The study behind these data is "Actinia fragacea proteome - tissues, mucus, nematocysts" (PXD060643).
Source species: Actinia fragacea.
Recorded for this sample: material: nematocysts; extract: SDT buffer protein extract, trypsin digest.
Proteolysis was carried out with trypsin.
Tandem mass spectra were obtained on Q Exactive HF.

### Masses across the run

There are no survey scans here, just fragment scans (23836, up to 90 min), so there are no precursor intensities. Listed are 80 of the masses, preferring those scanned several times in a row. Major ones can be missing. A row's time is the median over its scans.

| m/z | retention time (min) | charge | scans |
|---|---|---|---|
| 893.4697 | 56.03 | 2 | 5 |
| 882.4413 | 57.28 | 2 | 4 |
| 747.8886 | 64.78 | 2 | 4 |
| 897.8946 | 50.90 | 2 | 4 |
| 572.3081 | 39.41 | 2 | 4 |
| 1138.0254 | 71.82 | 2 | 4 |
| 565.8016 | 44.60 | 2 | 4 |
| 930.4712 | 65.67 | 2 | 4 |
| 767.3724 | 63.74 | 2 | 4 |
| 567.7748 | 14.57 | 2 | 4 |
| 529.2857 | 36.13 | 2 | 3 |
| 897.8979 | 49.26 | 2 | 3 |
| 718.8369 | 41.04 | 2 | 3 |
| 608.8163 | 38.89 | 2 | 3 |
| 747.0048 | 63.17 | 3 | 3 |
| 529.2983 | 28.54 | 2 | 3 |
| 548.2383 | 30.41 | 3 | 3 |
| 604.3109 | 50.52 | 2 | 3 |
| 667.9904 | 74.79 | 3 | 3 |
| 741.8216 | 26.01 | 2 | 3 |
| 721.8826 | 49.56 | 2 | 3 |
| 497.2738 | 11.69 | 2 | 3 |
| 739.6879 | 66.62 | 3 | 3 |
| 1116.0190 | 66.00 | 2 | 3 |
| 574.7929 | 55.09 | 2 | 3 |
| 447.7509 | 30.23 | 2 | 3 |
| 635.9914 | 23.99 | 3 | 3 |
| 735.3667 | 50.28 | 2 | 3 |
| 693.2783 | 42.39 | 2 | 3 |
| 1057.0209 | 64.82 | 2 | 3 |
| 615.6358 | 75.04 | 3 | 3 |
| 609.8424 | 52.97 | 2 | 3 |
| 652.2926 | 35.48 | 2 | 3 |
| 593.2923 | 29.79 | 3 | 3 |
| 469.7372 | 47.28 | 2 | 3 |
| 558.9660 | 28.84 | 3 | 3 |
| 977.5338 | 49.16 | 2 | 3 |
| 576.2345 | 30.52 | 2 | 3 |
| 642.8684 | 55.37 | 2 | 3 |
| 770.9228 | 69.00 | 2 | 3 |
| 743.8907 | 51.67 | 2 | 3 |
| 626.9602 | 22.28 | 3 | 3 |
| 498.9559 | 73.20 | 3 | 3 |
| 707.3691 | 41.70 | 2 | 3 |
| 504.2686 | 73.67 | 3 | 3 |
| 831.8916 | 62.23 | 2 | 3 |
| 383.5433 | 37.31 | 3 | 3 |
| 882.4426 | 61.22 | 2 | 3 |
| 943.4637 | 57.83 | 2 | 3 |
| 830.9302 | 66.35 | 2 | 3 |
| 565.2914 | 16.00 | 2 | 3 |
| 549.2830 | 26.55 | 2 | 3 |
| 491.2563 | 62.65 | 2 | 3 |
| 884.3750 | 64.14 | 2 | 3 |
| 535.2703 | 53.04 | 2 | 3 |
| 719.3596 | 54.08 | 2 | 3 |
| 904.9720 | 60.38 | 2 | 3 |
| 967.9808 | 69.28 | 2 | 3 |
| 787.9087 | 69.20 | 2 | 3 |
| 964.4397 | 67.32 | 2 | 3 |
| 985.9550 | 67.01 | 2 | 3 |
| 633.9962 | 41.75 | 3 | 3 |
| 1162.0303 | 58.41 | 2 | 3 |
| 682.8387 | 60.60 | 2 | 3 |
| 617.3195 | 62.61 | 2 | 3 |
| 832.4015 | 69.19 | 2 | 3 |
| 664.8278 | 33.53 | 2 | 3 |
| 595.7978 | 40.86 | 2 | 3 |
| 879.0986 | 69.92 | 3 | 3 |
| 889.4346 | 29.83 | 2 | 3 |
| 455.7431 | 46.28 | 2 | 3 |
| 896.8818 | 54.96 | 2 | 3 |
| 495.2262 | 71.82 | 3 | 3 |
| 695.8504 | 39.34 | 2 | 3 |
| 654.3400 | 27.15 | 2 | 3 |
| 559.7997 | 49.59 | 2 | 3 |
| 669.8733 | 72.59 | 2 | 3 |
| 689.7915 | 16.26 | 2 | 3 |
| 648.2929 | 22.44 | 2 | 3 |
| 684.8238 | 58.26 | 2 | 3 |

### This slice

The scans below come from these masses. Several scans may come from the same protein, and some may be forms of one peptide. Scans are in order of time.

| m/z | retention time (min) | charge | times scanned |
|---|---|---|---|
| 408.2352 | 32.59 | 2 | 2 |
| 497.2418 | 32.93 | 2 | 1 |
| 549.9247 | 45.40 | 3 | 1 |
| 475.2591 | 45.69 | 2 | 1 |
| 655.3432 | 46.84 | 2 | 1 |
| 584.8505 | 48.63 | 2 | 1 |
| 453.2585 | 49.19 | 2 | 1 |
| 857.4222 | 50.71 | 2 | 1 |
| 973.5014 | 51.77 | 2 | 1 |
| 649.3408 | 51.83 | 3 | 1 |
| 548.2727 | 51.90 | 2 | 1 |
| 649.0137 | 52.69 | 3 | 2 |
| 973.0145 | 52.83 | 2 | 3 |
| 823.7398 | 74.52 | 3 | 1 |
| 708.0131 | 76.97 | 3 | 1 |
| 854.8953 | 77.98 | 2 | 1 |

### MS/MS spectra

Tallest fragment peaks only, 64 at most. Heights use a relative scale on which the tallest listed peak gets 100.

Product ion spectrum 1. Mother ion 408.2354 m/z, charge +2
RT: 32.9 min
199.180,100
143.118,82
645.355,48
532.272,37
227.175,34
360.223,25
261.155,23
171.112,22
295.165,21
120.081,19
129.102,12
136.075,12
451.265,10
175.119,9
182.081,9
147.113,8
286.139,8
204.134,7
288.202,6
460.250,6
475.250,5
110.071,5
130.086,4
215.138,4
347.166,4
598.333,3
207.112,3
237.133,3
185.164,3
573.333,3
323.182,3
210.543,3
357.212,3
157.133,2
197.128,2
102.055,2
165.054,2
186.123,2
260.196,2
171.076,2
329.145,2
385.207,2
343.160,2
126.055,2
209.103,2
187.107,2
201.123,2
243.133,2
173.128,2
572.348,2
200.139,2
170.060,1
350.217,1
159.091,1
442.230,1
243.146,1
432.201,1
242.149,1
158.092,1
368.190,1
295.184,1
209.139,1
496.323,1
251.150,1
Sequence: GILGDVGGK (prob. 99%)
Peak assignments:
199.180,100 = internal IL-CO
143.118,82 = a2
645.355,48 = y7
532.272,37 = y6
227.175,34 = internal IL
360.223,25 = y4
261.155,23 = y3
171.112,22 = b2
295.165,21 = unassigned
120.081,19 = unassigned
129.102,12 = y1-H2O
136.075,12 = unassigned
451.265,10 = unassigned
175.119,9 = unassigned
182.081,9 = unassigned
147.113,8 = y1
286.139,8 = internal LGD
204.134,7 = y2
288.202,6 = unassigned
460.250,6 = unassigned
475.250,5 = y5
110.071,5 = unassigned
130.086,4 = y1-NH3
215.138,4 = unassigned
347.166,4 = unassigned
598.333,3 = unassigned
207.112,3 = unassigned
237.133,3 = unassigned
185.164,3 = unassigned
573.333,3 = unassigned
323.182,3 = y7^2+
210.543,3 = unassigned
357.212,3 = unassigned
157.133,2 = unassigned
197.128,2 = unassigned
102.055,2 = unassigned
165.054,2 = unassigned
186.123,2 = y2-H2O
260.196,2 = unassigned
171.076,2 = unassigned
329.145,2 = internal GDVG
385.207,2 = internal LGDV
343.160,2 = unassigned
126.055,2 = unassigned
209.103,2 = unassigned
187.107,2 = y2-NH3
201.123,2 = unassigned
243.133,2 = unassigned
173.128,2 = unassigned
572.348,2 = unassigned
200.139,2 = unassigned
170.060,1 = unassigned
350.217,1 = unassigned
159.091,1 = unassigned
442.230,1 = unassigned
243.146,1 = y3-H2O
432.201,1 = unassigned
242.149,1 = unassigned
158.092,1 = unassigned
368.190,1 = unassigned
295.184,1 = unassigned
209.139,1 = unassigned
496.323,1 = unassigned
251.150,1 = unassigned

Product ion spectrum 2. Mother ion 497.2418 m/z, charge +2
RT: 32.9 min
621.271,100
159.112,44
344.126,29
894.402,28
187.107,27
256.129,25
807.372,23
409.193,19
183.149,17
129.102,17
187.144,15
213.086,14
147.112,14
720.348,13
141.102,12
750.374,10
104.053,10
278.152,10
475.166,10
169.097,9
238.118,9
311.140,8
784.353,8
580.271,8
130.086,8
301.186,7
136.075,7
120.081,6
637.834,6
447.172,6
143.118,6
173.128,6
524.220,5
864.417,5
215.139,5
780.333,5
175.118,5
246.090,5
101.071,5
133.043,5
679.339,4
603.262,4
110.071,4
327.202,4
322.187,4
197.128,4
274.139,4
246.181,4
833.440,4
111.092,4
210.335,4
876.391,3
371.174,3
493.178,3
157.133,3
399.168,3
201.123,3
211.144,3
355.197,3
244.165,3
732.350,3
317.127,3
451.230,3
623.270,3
Sequence: VSSVPDMMK (prob. 99%)
Peak assignments:
621.271,100 = y5
159.112,44 = a2
344.126,29 = internal PDM
894.402,28 = y8
187.107,27 = b2
256.129,25 = b3-H2O
807.372,23 = y7
409.193,19 = y3
183.149,17 = unassigned
129.102,17 = y1-H2O
187.144,15 = unassigned
213.086,14 = internal PD
147.112,14 = y1
720.348,13 = unassigned
141.102,12 = unassigned
750.374,10 = unassigned
104.053,10 = imm M
278.152,10 = y2
475.166,10 = internal PDMM
169.097,9 = b2-H2O
238.118,9 = unassigned
311.140,8 = y5^2+
784.353,8 = unassigned
580.271,8 = unassigned
130.086,8 = y1-NH3
301.186,7 = unassigned
136.075,7 = unassigned
120.081,6 = unassigned
637.834,6 = unassigned
447.172,6 = unassigned
143.118,6 = unassigned
173.128,6 = unassigned
524.220,5 = y4
864.417,5 = unassigned
215.139,5 = unassigned
780.333,5 = unassigned
175.118,5 = unassigned
246.090,5 = unassigned
101.071,5 = unassigned
133.043,5 = unassigned
679.339,4 = unassigned
603.262,4 = y5-H2O
110.071,4 = unassigned
327.202,4 = unassigned
322.187,4 = unassigned
197.128,4 = internal VP
274.139,4 = b3
246.181,4 = unassigned
833.440,4 = unassigned
111.092,4 = unassigned
210.335,4 = unassigned
876.391,3 = y8-H2O
371.174,3 = unassigned
493.178,3 = unassigned
157.133,3 = unassigned
399.168,3 = unassigned
201.123,3 = unassigned
211.144,3 = unassigned
355.197,3 = b4-H2O
244.165,3 = unassigned
732.350,3 = unassigned
317.127,3 = unassigned
451.230,3 = unassigned
623.270,3 = unassigned

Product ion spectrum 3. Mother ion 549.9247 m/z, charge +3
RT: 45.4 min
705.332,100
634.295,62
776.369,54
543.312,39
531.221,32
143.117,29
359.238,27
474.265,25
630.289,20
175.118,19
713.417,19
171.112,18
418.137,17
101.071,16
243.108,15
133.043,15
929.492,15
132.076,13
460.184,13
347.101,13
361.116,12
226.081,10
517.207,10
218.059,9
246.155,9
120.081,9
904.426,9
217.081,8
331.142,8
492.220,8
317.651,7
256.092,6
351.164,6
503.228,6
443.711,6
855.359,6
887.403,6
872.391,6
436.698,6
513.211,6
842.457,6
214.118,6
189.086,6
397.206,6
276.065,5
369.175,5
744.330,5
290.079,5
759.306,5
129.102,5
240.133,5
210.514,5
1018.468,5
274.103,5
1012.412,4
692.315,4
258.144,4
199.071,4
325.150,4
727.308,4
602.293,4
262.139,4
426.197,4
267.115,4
Sequence: IGC[+57.0215]EAVNQAAC[+57.0215]DLAR (prob. 99%)
Peak assignments:
705.332,100 = y6
634.295,62 = y5
776.369,54 = y7
543.312,39 = unassigned
531.221,32 = b5
143.117,29 = a2
359.238,27 = y3
474.265,25 = y4
630.289,20 = b6
175.118,19 = y1
713.417,19 = unassigned
171.112,18 = b2
418.137,17 = internal GC[+57.0215]EA
101.071,16 = imm Q
243.108,15 = internal NQ
133.043,15 = imm C(cam)
929.492,15 = unassigned
132.076,13 = unassigned
460.184,13 = b4
347.101,13 = internal GC[+57.0215]E
361.116,12 = internal C[+57.0215]EA
226.081,10 = unassigned
517.207,10 = unassigned
218.059,9 = internal GC[+57.0215]
246.155,9 = y2
120.081,9 = unassigned
904.426,9 = y8
217.081,8 = unassigned
331.142,8 = b3
492.220,8 = unassigned
317.651,7 = y5^2+
256.092,6 = unassigned
351.164,6 = unassigned
503.228,6 = a5
443.711,6 = y8-H2O^2+
855.359,6 = b8-NH3
887.403,6 = y8-NH3
872.391,6 = b8
436.698,6 = unassigned
513.211,6 = b5-H2O
842.457,6 = unassigned
214.118,6 = internal VN
189.086,6 = unassigned
397.206,6 = unassigned
276.065,5 = internal C[+57.0215]D
369.175,5 = unassigned
744.330,5 = b7
290.079,5 = internal C[+57.0215]E
759.306,5 = unassigned
129.102,5 = unassigned
240.133,5 = unassigned
210.514,5 = unassigned
1018.468,5 = y9
274.103,5 = unassigned
1012.412,4 = unassigned
692.315,4 = unassigned
258.144,4 = unassigned
199.071,4 = unassigned
325.150,4 = unassigned
727.308,4 = b7-NH3
602.293,4 = a6
262.139,4 = unassigned
426.197,4 = unassigned
267.115,4 = unassigned

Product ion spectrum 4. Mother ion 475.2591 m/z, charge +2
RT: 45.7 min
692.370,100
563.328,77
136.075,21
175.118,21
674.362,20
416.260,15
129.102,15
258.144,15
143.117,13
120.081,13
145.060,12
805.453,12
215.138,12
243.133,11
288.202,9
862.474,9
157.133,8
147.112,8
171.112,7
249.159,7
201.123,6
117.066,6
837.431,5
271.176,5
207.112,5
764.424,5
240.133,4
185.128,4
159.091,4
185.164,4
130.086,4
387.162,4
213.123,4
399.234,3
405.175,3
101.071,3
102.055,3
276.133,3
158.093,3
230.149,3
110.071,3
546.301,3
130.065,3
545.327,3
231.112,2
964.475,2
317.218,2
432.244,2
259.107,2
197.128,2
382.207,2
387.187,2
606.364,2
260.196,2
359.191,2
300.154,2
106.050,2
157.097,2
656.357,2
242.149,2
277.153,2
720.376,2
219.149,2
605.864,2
Sequence: SGLEFQIR (prob. 99%)
Peak assignments:
692.370,100 = y5
563.328,77 = y4
136.075,21 = unassigned
175.118,21 = y1
674.362,20 = y5-H2O
416.260,15 = y3
129.102,15 = unassigned
258.144,15 = b3
143.117,13 = internal GL-CO
120.081,13 = imm F
145.060,12 = b2
805.453,12 = y6
215.138,12 = internal LE-CO
243.133,11 = internal LE
288.202,9 = y2
862.474,9 = y7
157.133,8 = unassigned
147.112,8 = unassigned
171.112,7 = internal GL
249.159,7 = unassigned
201.123,6 = unassigned
117.066,6 = a2
837.431,5 = unassigned
271.176,5 = y2-NH3
207.112,5 = unassigned
764.424,5 = unassigned
240.133,4 = b3-H2O
185.128,4 = unassigned
159.091,4 = unassigned
185.164,4 = unassigned
130.086,4 = unassigned
387.162,4 = internal EFQ-H2O
213.123,4 = unassigned
399.234,3 = y3-NH3
405.175,3 = internal EFQ
101.071,3 = imm Q
102.055,3 = imm E
276.133,3 = internal FQ
158.093,3 = y1-NH3
230.149,3 = a3
110.071,3 = unassigned
546.301,3 = y4-NH3
130.065,3 = unassigned
545.327,3 = unassigned
231.112,2 = unassigned
964.475,2 = unassigned
317.218,2 = unassigned
432.244,2 = unassigned
259.107,2 = unassigned
197.128,2 = unassigned
382.207,2 = unassigned
387.187,2 = b4
606.364,2 = unassigned
260.196,2 = unassigned
359.191,2 = a4
300.154,2 = internal GLE
106.050,2 = unassigned
157.097,2 = unassigned
656.357,2 = unassigned
242.149,2 = internal QI
277.153,2 = unassigned
720.376,2 = unassigned
219.149,2 = unassigned
605.864,2 = unassigned

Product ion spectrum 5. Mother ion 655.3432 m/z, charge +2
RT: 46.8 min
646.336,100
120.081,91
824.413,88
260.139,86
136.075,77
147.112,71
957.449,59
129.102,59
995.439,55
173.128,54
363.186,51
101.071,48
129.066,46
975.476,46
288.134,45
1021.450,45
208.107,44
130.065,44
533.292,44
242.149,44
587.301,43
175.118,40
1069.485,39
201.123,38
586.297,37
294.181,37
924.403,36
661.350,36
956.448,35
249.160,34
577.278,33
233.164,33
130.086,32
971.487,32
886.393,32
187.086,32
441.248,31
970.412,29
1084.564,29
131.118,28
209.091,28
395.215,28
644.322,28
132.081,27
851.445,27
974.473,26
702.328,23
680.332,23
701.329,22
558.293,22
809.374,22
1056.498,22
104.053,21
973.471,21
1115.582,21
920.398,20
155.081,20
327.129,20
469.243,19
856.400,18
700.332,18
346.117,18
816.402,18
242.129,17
Sequence: QPLFYQGISEK (prob. 99%)
Peak assignments:
646.336,100 = parent-H2O^2+
120.081,91 = imm F
824.413,88 = y7
260.139,86 = unassigned
136.075,77 = imm Y
147.112,71 = y1
957.449,59 = unassigned
129.102,59 = y1-H2O
995.439,55 = unassigned
173.128,54 = unassigned
363.186,51 = y3
101.071,48 = a1
129.066,46 = unassigned
975.476,46 = unassigned
288.134,45 = unassigned
1021.450,45 = unassigned
208.107,44 = b2-H2O
130.065,44 = unassigned
533.292,44 = y5
242.149,44 = unassigned
587.301,43 = unassigned
175.118,40 = unassigned
1069.485,39 = unassigned
201.123,38 = unassigned
586.297,37 = unassigned
294.181,37 = unassigned
924.403,36 = unassigned
661.350,36 = y6
956.448,35 = unassigned
249.160,34 = unassigned
577.278,33 = unassigned
233.164,33 = unassigned
130.086,32 = y1-NH3
971.487,32 = y8
886.393,32 = unassigned
187.086,32 = unassigned
441.248,31 = unassigned
970.412,29 = unassigned
1084.564,29 = y9
131.118,28 = unassigned
209.091,28 = b2-NH3
395.215,28 = unassigned
644.322,28 = y6-NH3
132.081,27 = unassigned
851.445,27 = unassigned
974.473,26 = unassigned
702.328,23 = unassigned
680.332,23 = unassigned
701.329,22 = unassigned
558.293,22 = unassigned
809.374,22 = unassigned
1056.498,22 = unassigned
104.053,21 = unassigned
973.471,21 = unassigned
1115.582,21 = unassigned
920.398,20 = unassigned
155.081,20 = unassigned
327.129,20 = unassigned
469.243,19 = b4-NH3
856.400,18 = unassigned
700.332,18 = unassigned
346.117,18 = unassigned
816.402,18 = b7-H2O
242.129,17 = unassigned
Another precursor seems to contribute: LSIADEYDQVR (2+, m/z 654.83): y1 at 175.118, b2 at 201.123, y5 at 680.332, y6 at 809.374, y7 at 924.403, y8 at 995.439

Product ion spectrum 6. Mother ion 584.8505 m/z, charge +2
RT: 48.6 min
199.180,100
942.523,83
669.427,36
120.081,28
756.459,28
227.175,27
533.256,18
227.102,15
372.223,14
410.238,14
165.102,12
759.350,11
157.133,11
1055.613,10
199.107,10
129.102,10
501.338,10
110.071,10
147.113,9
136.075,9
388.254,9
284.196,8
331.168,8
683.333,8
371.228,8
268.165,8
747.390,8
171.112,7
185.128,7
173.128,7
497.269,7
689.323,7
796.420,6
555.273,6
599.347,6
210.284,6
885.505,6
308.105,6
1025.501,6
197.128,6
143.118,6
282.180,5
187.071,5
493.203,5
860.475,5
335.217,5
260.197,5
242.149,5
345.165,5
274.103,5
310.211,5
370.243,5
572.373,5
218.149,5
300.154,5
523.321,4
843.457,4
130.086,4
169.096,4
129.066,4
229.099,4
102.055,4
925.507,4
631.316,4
Sequence: LLGESPALQIK (prob. 99%)
Peak assignments:
199.180,100 = a2
942.523,83 = y9
669.427,36 = y6
120.081,28 = unassigned
756.459,28 = y7
227.175,27 = b2
533.256,18 = unassigned
227.102,15 = unassigned
372.223,14 = unassigned
410.238,14 = internal PALQ
165.102,12 = unassigned
759.350,11 = unassigned
157.133,11 = internal AL-CO
1055.613,10 = y10
199.107,10 = unassigned
129.102,10 = y1-H2O
501.338,10 = y4
110.071,10 = unassigned
147.113,9 = y1
136.075,9 = unassigned
388.254,9 = y3
284.196,8 = b3
331.168,8 = unassigned
683.333,8 = unassigned
371.228,8 = y3-NH3
268.165,8 = unassigned
747.390,8 = unassigned
171.112,7 = internal LG
185.128,7 = internal AL
173.128,7 = unassigned
497.269,7 = unassigned
689.323,7 = unassigned
796.420,6 = unassigned
555.273,6 = unassigned
599.347,6 = unassigned
210.284,6 = unassigned
885.505,6 = y8
308.105,6 = unassigned
1025.501,6 = unassigned
197.128,6 = unassigned
143.118,6 = internal LG-CO
282.180,5 = internal PAL
187.071,5 = internal GE
493.203,5 = unassigned
860.475,5 = unassigned
335.217,5 = y6^2+
260.197,5 = y2
242.149,5 = internal LQ
345.165,5 = unassigned
274.103,5 = internal GES
310.211,5 = unassigned
370.243,5 = y3-H2O
572.373,5 = y5
218.149,5 = unassigned
300.154,5 = internal LGE
523.321,4 = internal PALQI
843.457,4 = unassigned
130.086,4 = y1-NH3
169.096,4 = internal PA
129.066,4 = unassigned
229.099,4 = unassigned
102.055,4 = imm E
925.507,4 = unassigned
631.316,4 = unassigned

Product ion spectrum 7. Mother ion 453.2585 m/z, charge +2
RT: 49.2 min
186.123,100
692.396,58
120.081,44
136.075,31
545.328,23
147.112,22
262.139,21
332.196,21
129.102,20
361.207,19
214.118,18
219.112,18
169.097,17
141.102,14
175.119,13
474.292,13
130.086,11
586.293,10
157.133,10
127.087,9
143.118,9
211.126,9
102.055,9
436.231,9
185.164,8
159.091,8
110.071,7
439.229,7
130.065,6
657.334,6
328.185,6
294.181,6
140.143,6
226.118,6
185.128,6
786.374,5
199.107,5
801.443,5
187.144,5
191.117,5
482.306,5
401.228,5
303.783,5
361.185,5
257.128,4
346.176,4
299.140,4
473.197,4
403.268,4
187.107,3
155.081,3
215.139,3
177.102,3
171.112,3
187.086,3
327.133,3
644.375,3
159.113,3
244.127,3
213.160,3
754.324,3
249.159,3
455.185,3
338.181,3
Sequence: no confident match

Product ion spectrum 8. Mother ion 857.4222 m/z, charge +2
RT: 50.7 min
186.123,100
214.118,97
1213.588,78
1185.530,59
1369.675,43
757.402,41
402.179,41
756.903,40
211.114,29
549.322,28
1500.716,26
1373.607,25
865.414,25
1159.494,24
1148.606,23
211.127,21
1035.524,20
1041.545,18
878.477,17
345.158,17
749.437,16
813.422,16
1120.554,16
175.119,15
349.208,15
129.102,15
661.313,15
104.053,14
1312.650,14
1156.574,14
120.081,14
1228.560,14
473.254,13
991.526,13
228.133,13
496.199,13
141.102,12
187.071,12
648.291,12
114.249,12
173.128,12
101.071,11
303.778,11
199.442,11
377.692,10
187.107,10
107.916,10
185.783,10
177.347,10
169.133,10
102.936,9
Sequence: NVMGVGDYETVTVTTK (prob. 99%)
Peak assignments:
186.123,100 = a2
214.118,97 = b2
1213.588,78 = y11
1185.530,59 = unassigned
1369.675,43 = y13
757.402,41 = unassigned
402.179,41 = b4
756.903,40 = unassigned
211.114,29 = unassigned
549.322,28 = y5
1500.716,26 = y14
1373.607,25 = unassigned
865.414,25 = unassigned
1159.494,24 = unassigned
1148.606,23 = unassigned
211.127,21 = unassigned
1035.524,20 = unassigned
1041.545,18 = y9
878.477,17 = y8
345.158,17 = b3
749.437,16 = y7
813.422,16 = unassigned
1120.554,16 = unassigned
175.119,15 = unassigned
349.208,15 = y3
129.102,15 = y1-H2O
661.313,15 = unassigned
104.053,14 = imm M
1312.650,14 = y12
1156.574,14 = y10
120.081,14 = unassigned
1228.560,14 = unassigned
473.254,13 = unassigned
991.526,13 = unassigned
228.133,13 = unassigned
496.199,13 = unassigned
141.102,12 = unassigned
187.071,12 = unassigned
648.291,12 = unassigned
114.249,12 = unassigned
173.128,12 = unassigned
101.071,11 = unassigned
303.778,11 = unassigned
199.442,11 = unassigned
377.692,10 = unassigned
187.107,10 = unassigned
107.916,10 = unassigned
185.783,10 = unassigned
177.347,10 = unassigned
169.133,10 = unassigned
102.936,9 = unassigned

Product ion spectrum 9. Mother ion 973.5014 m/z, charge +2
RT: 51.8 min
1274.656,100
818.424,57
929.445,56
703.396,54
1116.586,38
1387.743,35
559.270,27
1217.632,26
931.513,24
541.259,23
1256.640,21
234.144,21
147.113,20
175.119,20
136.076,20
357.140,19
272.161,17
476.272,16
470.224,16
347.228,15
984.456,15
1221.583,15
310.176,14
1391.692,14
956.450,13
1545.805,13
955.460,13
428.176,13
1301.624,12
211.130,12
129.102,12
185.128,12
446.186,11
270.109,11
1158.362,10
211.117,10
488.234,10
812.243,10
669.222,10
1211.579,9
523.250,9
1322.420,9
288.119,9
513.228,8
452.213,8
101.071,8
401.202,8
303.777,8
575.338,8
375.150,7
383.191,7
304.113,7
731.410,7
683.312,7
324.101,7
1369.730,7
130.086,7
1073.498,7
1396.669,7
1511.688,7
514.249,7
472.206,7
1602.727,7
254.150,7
Sequence: IASESALGTGQLN[+0.9840]GAVELSK (prob. 99%)
Peak assignments:
1274.656,100 = y13
818.424,57 = y8
929.445,56 = unassigned
703.396,54 = y7
1116.586,38 = y11
1387.743,35 = y14
559.270,27 = b6
1217.632,26 = y12
931.513,24 = y9
541.259,23 = b6-H2O
1256.640,21 = y13-H2O
234.144,21 = y2
147.113,20 = y1
175.119,20 = unassigned
136.076,20 = unassigned
357.140,19 = unassigned
272.161,17 = b3
476.272,16 = y4
470.224,16 = b5-H2O
347.228,15 = y3
984.456,15 = unassigned
1221.583,15 = unassigned
310.176,14 = unassigned
1391.692,14 = unassigned
956.450,13 = unassigned
1545.805,13 = y16
955.460,13 = unassigned
428.176,13 = unassigned
1301.624,12 = unassigned
211.130,12 = unassigned
129.102,12 = y1-H2O
185.128,12 = b2
446.186,11 = unassigned
270.109,11 = internal ASE-H2O
1158.362,10 = unassigned
211.117,10 = unassigned
488.234,10 = b5
812.243,10 = unassigned
669.222,10 = unassigned
1211.579,9 = unassigned
523.250,9 = unassigned
1322.420,9 = unassigned
288.119,9 = internal ASE
513.228,8 = unassigned
452.213,8 = unassigned
101.071,8 = imm Q
401.202,8 = b4
303.777,8 = unassigned
575.338,8 = y5
375.150,7 = internal ASES
383.191,7 = b4-H2O
304.113,7 = internal SES
731.410,7 = unassigned
683.312,7 = unassigned
324.101,7 = unassigned
1369.730,7 = y14-H2O
130.086,7 = y1-NH3
1073.498,7 = unassigned
1396.669,7 = unassigned
1511.688,7 = unassigned
514.249,7 = unassigned
472.206,7 = unassigned
1602.727,7 = unassigned
254.150,7 = b3-H2O

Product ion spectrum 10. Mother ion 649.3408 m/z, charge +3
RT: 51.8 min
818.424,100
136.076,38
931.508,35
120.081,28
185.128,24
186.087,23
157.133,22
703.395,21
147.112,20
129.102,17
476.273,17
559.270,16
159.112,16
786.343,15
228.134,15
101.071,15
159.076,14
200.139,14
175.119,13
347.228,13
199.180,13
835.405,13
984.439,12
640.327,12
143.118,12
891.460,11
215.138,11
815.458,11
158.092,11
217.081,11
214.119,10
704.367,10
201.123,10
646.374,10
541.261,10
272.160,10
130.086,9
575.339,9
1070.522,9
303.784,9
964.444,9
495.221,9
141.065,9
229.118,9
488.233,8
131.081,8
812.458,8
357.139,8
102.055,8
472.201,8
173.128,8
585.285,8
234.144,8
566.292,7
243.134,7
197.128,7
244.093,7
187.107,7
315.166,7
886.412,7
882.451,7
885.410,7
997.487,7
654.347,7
Same neutral mass as scan 9, in a different charge state and at about the same time. Shared peaks include scan 9's y1, y2, y3, y4, y5, y7, y8 and y9.
Sequence: IASESALGTGQLN[+0.9840]GAVELSK (prob. 99%)
Peak assignments:
818.424,100 = y8
136.076,38 = unassigned
931.508,35 = y9
120.081,28 = unassigned
185.128,24 = b2
186.087,23 = unassigned
157.133,22 = a2
703.395,21 = y7
147.112,20 = y1
129.102,17 = y1-H2O
476.273,17 = y4
559.270,16 = b6
159.112,16 = unassigned
786.343,15 = unassigned
228.134,15 = internal GAV
101.071,15 = imm Q
159.076,14 = unassigned
200.139,14 = unassigned
175.119,13 = unassigned
347.228,13 = y3
199.180,13 = unassigned
835.405,13 = unassigned
984.439,12 = unassigned
640.327,12 = unassigned
143.118,12 = unassigned
891.460,11 = unassigned
215.138,11 = unassigned
815.458,11 = unassigned
158.092,11 = unassigned
217.081,11 = unassigned
214.119,10 = unassigned
704.367,10 = unassigned
201.123,10 = unassigned
646.374,10 = y6
541.261,10 = b6-H2O
272.160,10 = b3
130.086,9 = y1-NH3
575.339,9 = y5
1070.522,9 = unassigned
303.784,9 = unassigned
964.444,9 = unassigned
495.221,9 = unassigned
141.065,9 = unassigned
229.118,9 = unassigned
488.233,8 = b5
131.081,8 = unassigned
812.458,8 = unassigned
357.139,8 = unassigned
102.055,8 = imm E
472.201,8 = unassigned
173.128,8 = unassigned
585.285,8 = unassigned
234.144,8 = y2
566.292,7 = unassigned
243.134,7 = unassigned
197.128,7 = unassigned
244.093,7 = internal N[+0.9840]GA
187.107,7 = unassigned
315.166,7 = unassigned
886.412,7 = unassigned
882.451,7 = unassigned
885.410,7 = unassigned
997.487,7 = b11-H2O
654.347,7 = b7-H2O

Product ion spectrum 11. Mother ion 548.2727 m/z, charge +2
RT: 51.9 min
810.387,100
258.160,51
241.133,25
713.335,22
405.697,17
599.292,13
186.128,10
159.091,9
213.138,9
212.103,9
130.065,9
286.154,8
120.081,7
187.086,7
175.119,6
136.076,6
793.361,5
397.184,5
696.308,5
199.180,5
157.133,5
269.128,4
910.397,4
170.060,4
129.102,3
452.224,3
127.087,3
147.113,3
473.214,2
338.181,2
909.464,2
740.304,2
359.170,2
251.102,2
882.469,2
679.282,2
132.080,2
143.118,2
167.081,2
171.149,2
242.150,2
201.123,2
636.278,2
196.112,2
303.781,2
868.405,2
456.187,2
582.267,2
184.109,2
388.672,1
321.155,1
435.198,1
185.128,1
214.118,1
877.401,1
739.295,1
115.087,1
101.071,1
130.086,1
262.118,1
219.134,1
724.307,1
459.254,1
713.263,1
Sequence: WVPNFNYR (prob. 99%)
Peak assignments:
810.387,100 = y6
258.160,51 = a2
241.133,25 = unassigned
713.335,22 = y5
405.697,17 = y6^2+
599.292,13 = y4
186.128,10 = unassigned
159.091,9 = imm W
213.138,9 = unassigned
212.103,9 = internal PN
130.065,9 = unassigned
286.154,8 = b2
120.081,7 = imm F
187.086,7 = unassigned
175.119,6 = y1
136.076,6 = imm Y
793.361,5 = y6-NH3
397.184,5 = y6-NH3^2+
696.308,5 = y5-NH3
199.180,5 = unassigned
157.133,5 = unassigned
269.128,4 = unassigned
910.397,4 = unassigned
170.060,4 = unassigned
129.102,3 = unassigned
452.224,3 = y3
127.087,3 = unassigned
147.113,3 = unassigned
473.214,2 = internal PNFN
338.181,2 = y2
909.464,2 = y7
740.304,2 = unassigned
359.170,2 = internal PNF
251.102,2 = unassigned
882.469,2 = unassigned
679.282,2 = unassigned
132.080,2 = unassigned
143.118,2 = unassigned
167.081,2 = unassigned
171.149,2 = unassigned
242.150,2 = unassigned
201.123,2 = unassigned
636.278,2 = internal PNFNY
196.112,2 = unassigned
303.781,2 = unassigned
868.405,2 = unassigned
456.187,2 = unassigned
582.267,2 = y4-NH3
184.109,2 = internal PN-CO
388.672,1 = unassigned
321.155,1 = y2-NH3
435.198,1 = y3-NH3
185.128,1 = unassigned
214.118,1 = unassigned
877.401,1 = unassigned
739.295,1 = unassigned
115.087,1 = unassigned
101.071,1 = unassigned
130.086,1 = unassigned
262.118,1 = internal NF
219.134,1 = unassigned
724.307,1 = unassigned
459.254,1 = unassigned
713.263,1 = unassigned

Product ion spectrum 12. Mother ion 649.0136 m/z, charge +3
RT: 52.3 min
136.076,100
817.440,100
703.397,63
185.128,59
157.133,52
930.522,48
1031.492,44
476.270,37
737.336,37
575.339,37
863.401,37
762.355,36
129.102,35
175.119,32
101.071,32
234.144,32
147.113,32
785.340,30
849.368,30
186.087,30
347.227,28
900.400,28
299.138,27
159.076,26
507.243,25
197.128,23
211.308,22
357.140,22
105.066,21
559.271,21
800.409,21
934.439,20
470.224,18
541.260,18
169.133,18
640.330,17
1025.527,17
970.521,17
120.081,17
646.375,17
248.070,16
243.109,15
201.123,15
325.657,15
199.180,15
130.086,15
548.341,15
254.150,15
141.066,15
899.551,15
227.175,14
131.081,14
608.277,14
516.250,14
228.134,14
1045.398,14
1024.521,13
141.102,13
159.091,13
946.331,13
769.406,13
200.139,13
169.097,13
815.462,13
Compared with scan 9, this peptide measures about 0.97 Da lighter. Shared peaks include scan 9's b2, b6, y1, y2, y3, y4, y5 and y7. Moved by the same mass: that scan's y8 to 817.440.
Sequence: IASESALGTGQLNGAVELSK (prob. 99%)
Peak assignments:
136.076,100 = unassigned
817.440,100 = y8
703.397,63 = y7
185.128,59 = b2
157.133,52 = a2
930.522,48 = y9
1031.492,44 = unassigned
476.270,37 = y4
737.336,37 = unassigned
575.339,37 = y5
863.401,37 = unassigned
762.355,36 = unassigned
129.102,35 = y1-H2O
175.119,32 = unassigned
101.071,32 = imm Q
234.144,32 = y2
147.113,32 = y1
785.340,30 = unassigned
849.368,30 = unassigned
186.087,30 = unassigned
347.227,28 = y3
900.400,28 = unassigned
299.138,27 = unassigned
159.076,26 = unassigned
507.243,25 = unassigned
197.128,23 = unassigned
211.308,22 = unassigned
357.140,22 = unassigned
105.066,21 = unassigned
559.271,21 = b6
800.409,21 = y8-NH3
934.439,20 = unassigned
470.224,18 = b5-H2O
541.260,18 = b6-H2O
169.133,18 = unassigned
640.330,17 = unassigned
1025.527,17 = unassigned
970.521,17 = unassigned
120.081,17 = unassigned
646.375,17 = y6
248.070,16 = unassigned
243.109,15 = internal NGA
201.123,15 = unassigned
325.657,15 = unassigned
199.180,15 = unassigned
130.086,15 = y1-NH3
548.341,15 = unassigned
254.150,15 = b3-H2O
141.066,15 = unassigned
899.551,15 = unassigned
227.175,14 = unassigned
131.081,14 = unassigned
608.277,14 = unassigned
516.250,14 = unassigned
228.134,14 = internal GAV
1045.398,14 = unassigned
1024.521,13 = unassigned
141.102,13 = unassigned
159.091,13 = unassigned
946.331,13 = unassigned
769.406,13 = unassigned
200.139,13 = unassigned
169.097,13 = unassigned
815.462,13 = unassigned

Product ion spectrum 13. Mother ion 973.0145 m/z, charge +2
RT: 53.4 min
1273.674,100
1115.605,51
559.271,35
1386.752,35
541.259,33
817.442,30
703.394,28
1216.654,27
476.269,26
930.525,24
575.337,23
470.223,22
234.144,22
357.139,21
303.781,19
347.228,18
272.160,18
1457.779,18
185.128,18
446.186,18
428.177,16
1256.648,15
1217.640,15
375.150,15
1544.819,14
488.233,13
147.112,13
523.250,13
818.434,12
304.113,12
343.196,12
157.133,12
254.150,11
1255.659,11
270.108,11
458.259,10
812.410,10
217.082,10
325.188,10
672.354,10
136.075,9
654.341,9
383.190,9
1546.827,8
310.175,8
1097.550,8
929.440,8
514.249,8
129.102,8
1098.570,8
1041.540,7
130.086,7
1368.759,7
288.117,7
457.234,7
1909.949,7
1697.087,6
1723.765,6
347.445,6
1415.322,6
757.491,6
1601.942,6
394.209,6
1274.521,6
Same neutral mass as scan 12, in a different charge state. Shared peaks include scan 12's y1, y2, y3, y4, y5, y7, y8 and y9.
Sequence: IASESALGTGQLNGAVELSK (prob. 99%)
Peak assignments:
1273.674,100 = y13
1115.605,51 = y11
559.271,35 = b6
1386.752,35 = y14
541.259,33 = b6-H2O
817.442,30 = y8
703.394,28 = y7
1216.654,27 = y12
476.269,26 = y4
930.525,24 = y9
575.337,23 = y5
470.223,22 = b5-H2O
234.144,22 = y2
357.139,21 = unassigned
303.781,19 = unassigned
347.228,18 = y3
272.160,18 = b3
1457.779,18 = y15
185.128,18 = b2
446.186,18 = unassigned
428.177,16 = unassigned
1256.648,15 = y13-NH3
1217.640,15 = unassigned
375.150,15 = internal ASES
1544.819,14 = y16
488.233,13 = b5
147.112,13 = y1
523.250,13 = unassigned
818.434,12 = unassigned
304.113,12 = internal SES
343.196,12 = internal ALGT
157.133,12 = a2
254.150,11 = b3-H2O
1255.659,11 = y13-H2O
270.108,11 = internal ASE-H2O
458.259,10 = y4-H2O
812.410,10 = b9-H2O
217.082,10 = internal SE
325.188,10 = unassigned
672.354,10 = b7
136.075,9 = unassigned
654.341,9 = b7-H2O
383.190,9 = b4-H2O
1546.827,8 = unassigned
310.175,8 = unassigned
1097.550,8 = unassigned
929.440,8 = unassigned
514.249,8 = unassigned
129.102,8 = y1-H2O
1098.570,8 = y11-NH3
1041.540,7 = unassigned
130.086,7 = y1-NH3
1368.759,7 = y14-H2O
288.117,7 = internal ASE
457.234,7 = unassigned
1909.949,7 = unassigned
1697.087,6 = unassigned
1723.765,6 = unassigned
347.445,6 = unassigned
1415.322,6 = unassigned
757.491,6 = unassigned
1601.942,6 = unassigned
394.209,6 = unassigned
1274.521,6 = unassigned

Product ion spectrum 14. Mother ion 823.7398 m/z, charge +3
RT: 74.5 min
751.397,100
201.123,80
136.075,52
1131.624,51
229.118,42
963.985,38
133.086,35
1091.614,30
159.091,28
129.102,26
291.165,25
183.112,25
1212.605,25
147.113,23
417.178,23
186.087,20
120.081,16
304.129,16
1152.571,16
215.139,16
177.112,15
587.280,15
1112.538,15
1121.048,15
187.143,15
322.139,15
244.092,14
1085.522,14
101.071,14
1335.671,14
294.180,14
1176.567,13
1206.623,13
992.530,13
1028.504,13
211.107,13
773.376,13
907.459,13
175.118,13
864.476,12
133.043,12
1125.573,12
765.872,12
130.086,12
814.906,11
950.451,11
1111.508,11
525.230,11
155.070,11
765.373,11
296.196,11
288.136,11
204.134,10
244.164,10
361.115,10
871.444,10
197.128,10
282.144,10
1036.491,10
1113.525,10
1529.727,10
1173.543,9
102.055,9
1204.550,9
Sequence: no reliable match

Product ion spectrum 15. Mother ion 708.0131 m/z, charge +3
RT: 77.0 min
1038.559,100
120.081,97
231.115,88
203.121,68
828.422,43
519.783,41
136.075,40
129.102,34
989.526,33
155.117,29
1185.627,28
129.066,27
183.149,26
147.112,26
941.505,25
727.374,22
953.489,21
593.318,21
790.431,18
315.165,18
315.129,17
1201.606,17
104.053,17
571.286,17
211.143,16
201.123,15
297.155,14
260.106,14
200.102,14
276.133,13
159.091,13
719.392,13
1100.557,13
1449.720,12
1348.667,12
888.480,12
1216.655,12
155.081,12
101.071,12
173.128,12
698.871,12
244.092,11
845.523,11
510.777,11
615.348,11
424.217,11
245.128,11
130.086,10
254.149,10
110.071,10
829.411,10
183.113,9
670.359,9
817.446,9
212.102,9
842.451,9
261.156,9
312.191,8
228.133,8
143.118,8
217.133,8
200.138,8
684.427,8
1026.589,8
Sequence: AGADVMQTFTFYASEDKLK (prob. 99%)
Peak assignments:
1038.559,100 = unassigned
120.081,97 = imm F
231.115,88 = unassigned
203.121,68 = unassigned
828.422,43 = unassigned
519.783,41 = unassigned
136.075,40 = imm Y
129.102,34 = y1-H2O
989.526,33 = unassigned
155.117,29 = unassigned
1185.627,28 = unassigned
129.066,27 = b2
183.149,26 = unassigned
147.112,26 = y1
941.505,25 = unassigned
727.374,22 = unassigned
953.489,21 = y8
593.318,21 = unassigned
790.431,18 = y7
315.165,18 = unassigned
315.129,17 = b4
1201.606,17 = y10
104.053,17 = imm M
571.286,17 = unassigned
211.143,16 = unassigned
201.123,15 = unassigned
297.155,14 = unassigned
260.106,14 = unassigned
200.102,14 = b3
276.133,13 = unassigned
159.091,13 = unassigned
719.392,13 = y6
1100.557,13 = y9
1449.720,12 = y12
1348.667,12 = y11
888.480,12 = unassigned
1216.655,12 = unassigned
155.081,12 = unassigned
101.071,12 = a2
173.128,12 = unassigned
698.871,12 = unassigned
244.092,11 = internal GAD
845.523,11 = unassigned
510.777,11 = unassigned
615.348,11 = unassigned
424.217,11 = unassigned
245.128,11 = unassigned
130.086,10 = y1-NH3
254.149,10 = unassigned
110.071,10 = unassigned
829.411,10 = unassigned
183.113,9 = unassigned
670.359,9 = unassigned
817.446,9 = unassigned
212.102,9 = unassigned
842.451,9 = unassigned
261.156,9 = unassigned
312.191,8 = unassigned
228.133,8 = unassigned
143.118,8 = unassigned
217.133,8 = unassigned
200.138,8 = unassigned
684.427,8 = unassigned
1026.589,8 = unassigned

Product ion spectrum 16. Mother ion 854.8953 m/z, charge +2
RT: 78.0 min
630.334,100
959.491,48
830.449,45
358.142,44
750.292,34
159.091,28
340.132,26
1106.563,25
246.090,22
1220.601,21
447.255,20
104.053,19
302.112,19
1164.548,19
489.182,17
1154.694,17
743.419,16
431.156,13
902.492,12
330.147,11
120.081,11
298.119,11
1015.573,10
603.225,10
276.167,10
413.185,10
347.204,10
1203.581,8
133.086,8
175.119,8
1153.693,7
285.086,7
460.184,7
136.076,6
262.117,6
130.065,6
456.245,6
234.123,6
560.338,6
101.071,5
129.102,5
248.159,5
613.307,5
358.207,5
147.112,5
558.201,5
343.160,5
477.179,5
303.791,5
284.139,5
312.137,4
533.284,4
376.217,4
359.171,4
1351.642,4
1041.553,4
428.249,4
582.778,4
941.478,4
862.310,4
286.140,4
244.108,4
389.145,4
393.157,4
Sequence: C[+39.9949]TIMNFESLPWATR (prob. 70%); anything else (prob. 30%)
Peak assignments:
630.334,100 = y5
959.491,48 = y8
830.449,45 = y7
358.142,44 = b3
750.292,34 = b6
159.091,28 = imm W
340.132,26 = b3-H2O
1106.563,25 = y9
246.090,22 = internal MN
1220.601,21 = y10
447.255,20 = unassigned
104.053,19 = imm M
302.112,19 = unassigned
1164.548,19 = unassigned
489.182,17 = b4
1154.694,17 = unassigned
743.419,16 = y6
431.156,13 = unassigned
902.492,12 = unassigned
330.147,11 = a3
120.081,11 = imm F
298.119,11 = unassigned
1015.573,10 = unassigned
603.225,10 = b5
276.167,10 = y2
413.185,10 = unassigned
347.204,10 = y3
1203.581,8 = y10-NH3
133.086,8 = unassigned
175.119,8 = y1
1153.693,7 = unassigned
285.086,7 = unassigned
460.184,7 = unassigned
136.076,6 = unassigned
262.117,6 = internal NF
130.065,6 = unassigned
456.245,6 = unassigned
234.123,6 = internal NF-CO
560.338,6 = unassigned
101.071,5 = unassigned
129.102,5 = unassigned
248.159,5 = unassigned
613.307,5 = y5-NH3
358.207,5 = unassigned
147.112,5 = unassigned
558.201,5 = unassigned
343.160,5 = unassigned
477.179,5 = unassigned
303.791,5 = unassigned
284.139,5 = internal PW
312.137,4 = unassigned
533.284,4 = y4
376.217,4 = unassigned
359.171,4 = internal IMN
1351.642,4 = y11
1041.553,4 = unassigned
428.249,4 = unassigned
582.778,4 = unassigned
941.478,4 = y8-H2O
862.310,4 = b7-NH3
286.140,4 = unassigned
244.108,4 = unassigned
389.145,4 = unassigned
393.157,4 = internal MNF

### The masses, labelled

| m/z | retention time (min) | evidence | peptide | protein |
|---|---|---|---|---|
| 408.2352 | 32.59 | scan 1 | GILGDVGGK | Tauropine dehydrogenase-like isoform X2 (A0A6P8ID20) |
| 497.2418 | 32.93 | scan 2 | VSSVPDMMK | Uncharacterized protein LOC116300761 (A0A6P8IFS6) |
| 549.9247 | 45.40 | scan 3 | IGC[+57.0215]EAVNQAAC[+57.0215]DLAR | Betaine--homocysteine S-methyltransferase 1-like isoform X1 (A0A6P8I1E8) |
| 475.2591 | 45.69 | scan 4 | SGLEFQIR | Tauropine dehydrogenase-like isoform X2 (A0A6P8ID20) |
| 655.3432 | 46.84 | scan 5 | QPLFYQGISEK | Tauropine dehydrogenase-like isoform X2 (A0A6P8ID20) |
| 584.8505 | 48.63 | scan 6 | LLGESPALQIK | Tauropine dehydrogenase-like isoform X2 (A0A6P8ID20) |
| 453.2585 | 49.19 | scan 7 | unknown | - |
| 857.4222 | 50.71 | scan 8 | NVMGVGDYETVTVTTK | Hemicentin-2-like (A0A6P8IN86) |
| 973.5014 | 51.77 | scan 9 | IASESALGTGQLN[+0.9840]GAVELSK | Uncharacterized protein LOC116300761 (A0A6P8IFS6) |
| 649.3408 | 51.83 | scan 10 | IASESALGTGQLN[+0.9840]GAVELSK | Uncharacterized protein LOC116300761 (A0A6P8IFS6) |
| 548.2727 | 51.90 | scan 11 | WVPNFNYR | Tauropine dehydrogenase-like isoform X2 (A0A6P8ID20) |
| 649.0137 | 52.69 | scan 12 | IASESALGTGQLNGAVELSK | Uncharacterized protein LOC116300761 (A0A6P8IFS6) |
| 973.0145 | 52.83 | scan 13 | IASESALGTGQLNGAVELSK | Uncharacterized protein LOC116300761 (A0A6P8IFS6) |
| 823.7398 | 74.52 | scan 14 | unknown | - |
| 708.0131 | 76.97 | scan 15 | AGADVMQTFTFYASEDKLK | Betaine--homocysteine S-methyltransferase 1-like isoform X1 (A0A6P8I1E8) |
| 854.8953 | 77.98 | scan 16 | C[+39.9949]TIMNFESLPWATR (uncertain) | Tauropine dehydrogenase-like isoform X2 (A0A6P8ID20), if the peptide is right |

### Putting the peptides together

- Scans 1, 4, 5, 6 and 11: 5 peptides of Tauropine dehydrogenase-like isoform X2 (LOC116298751, A0A6P8ID20, Actinia tenebrosa). These scans cover residues 123-139, 192-202, 236-246 and 323-330 of its 403 residues. Scan 16 may belong here too.
- Scans 2, 9, 10, 12 and 13: 2 peptides of Uncharacterized protein LOC116300761 (LOC116300761, A0A6P8IFS6, Actinia tenebrosa). These scans cover residues 627-635 and 773-792 of its 1041 residues.
- Scans 3 and 15: 2 peptides of Betaine--homocysteine S-methyltransferase 1-like isoform X1 (LOC116297504, A0A6P8I1E8, Actinia tenebrosa). These scans cover residues 60-78 and 87-101 of its 408 residues.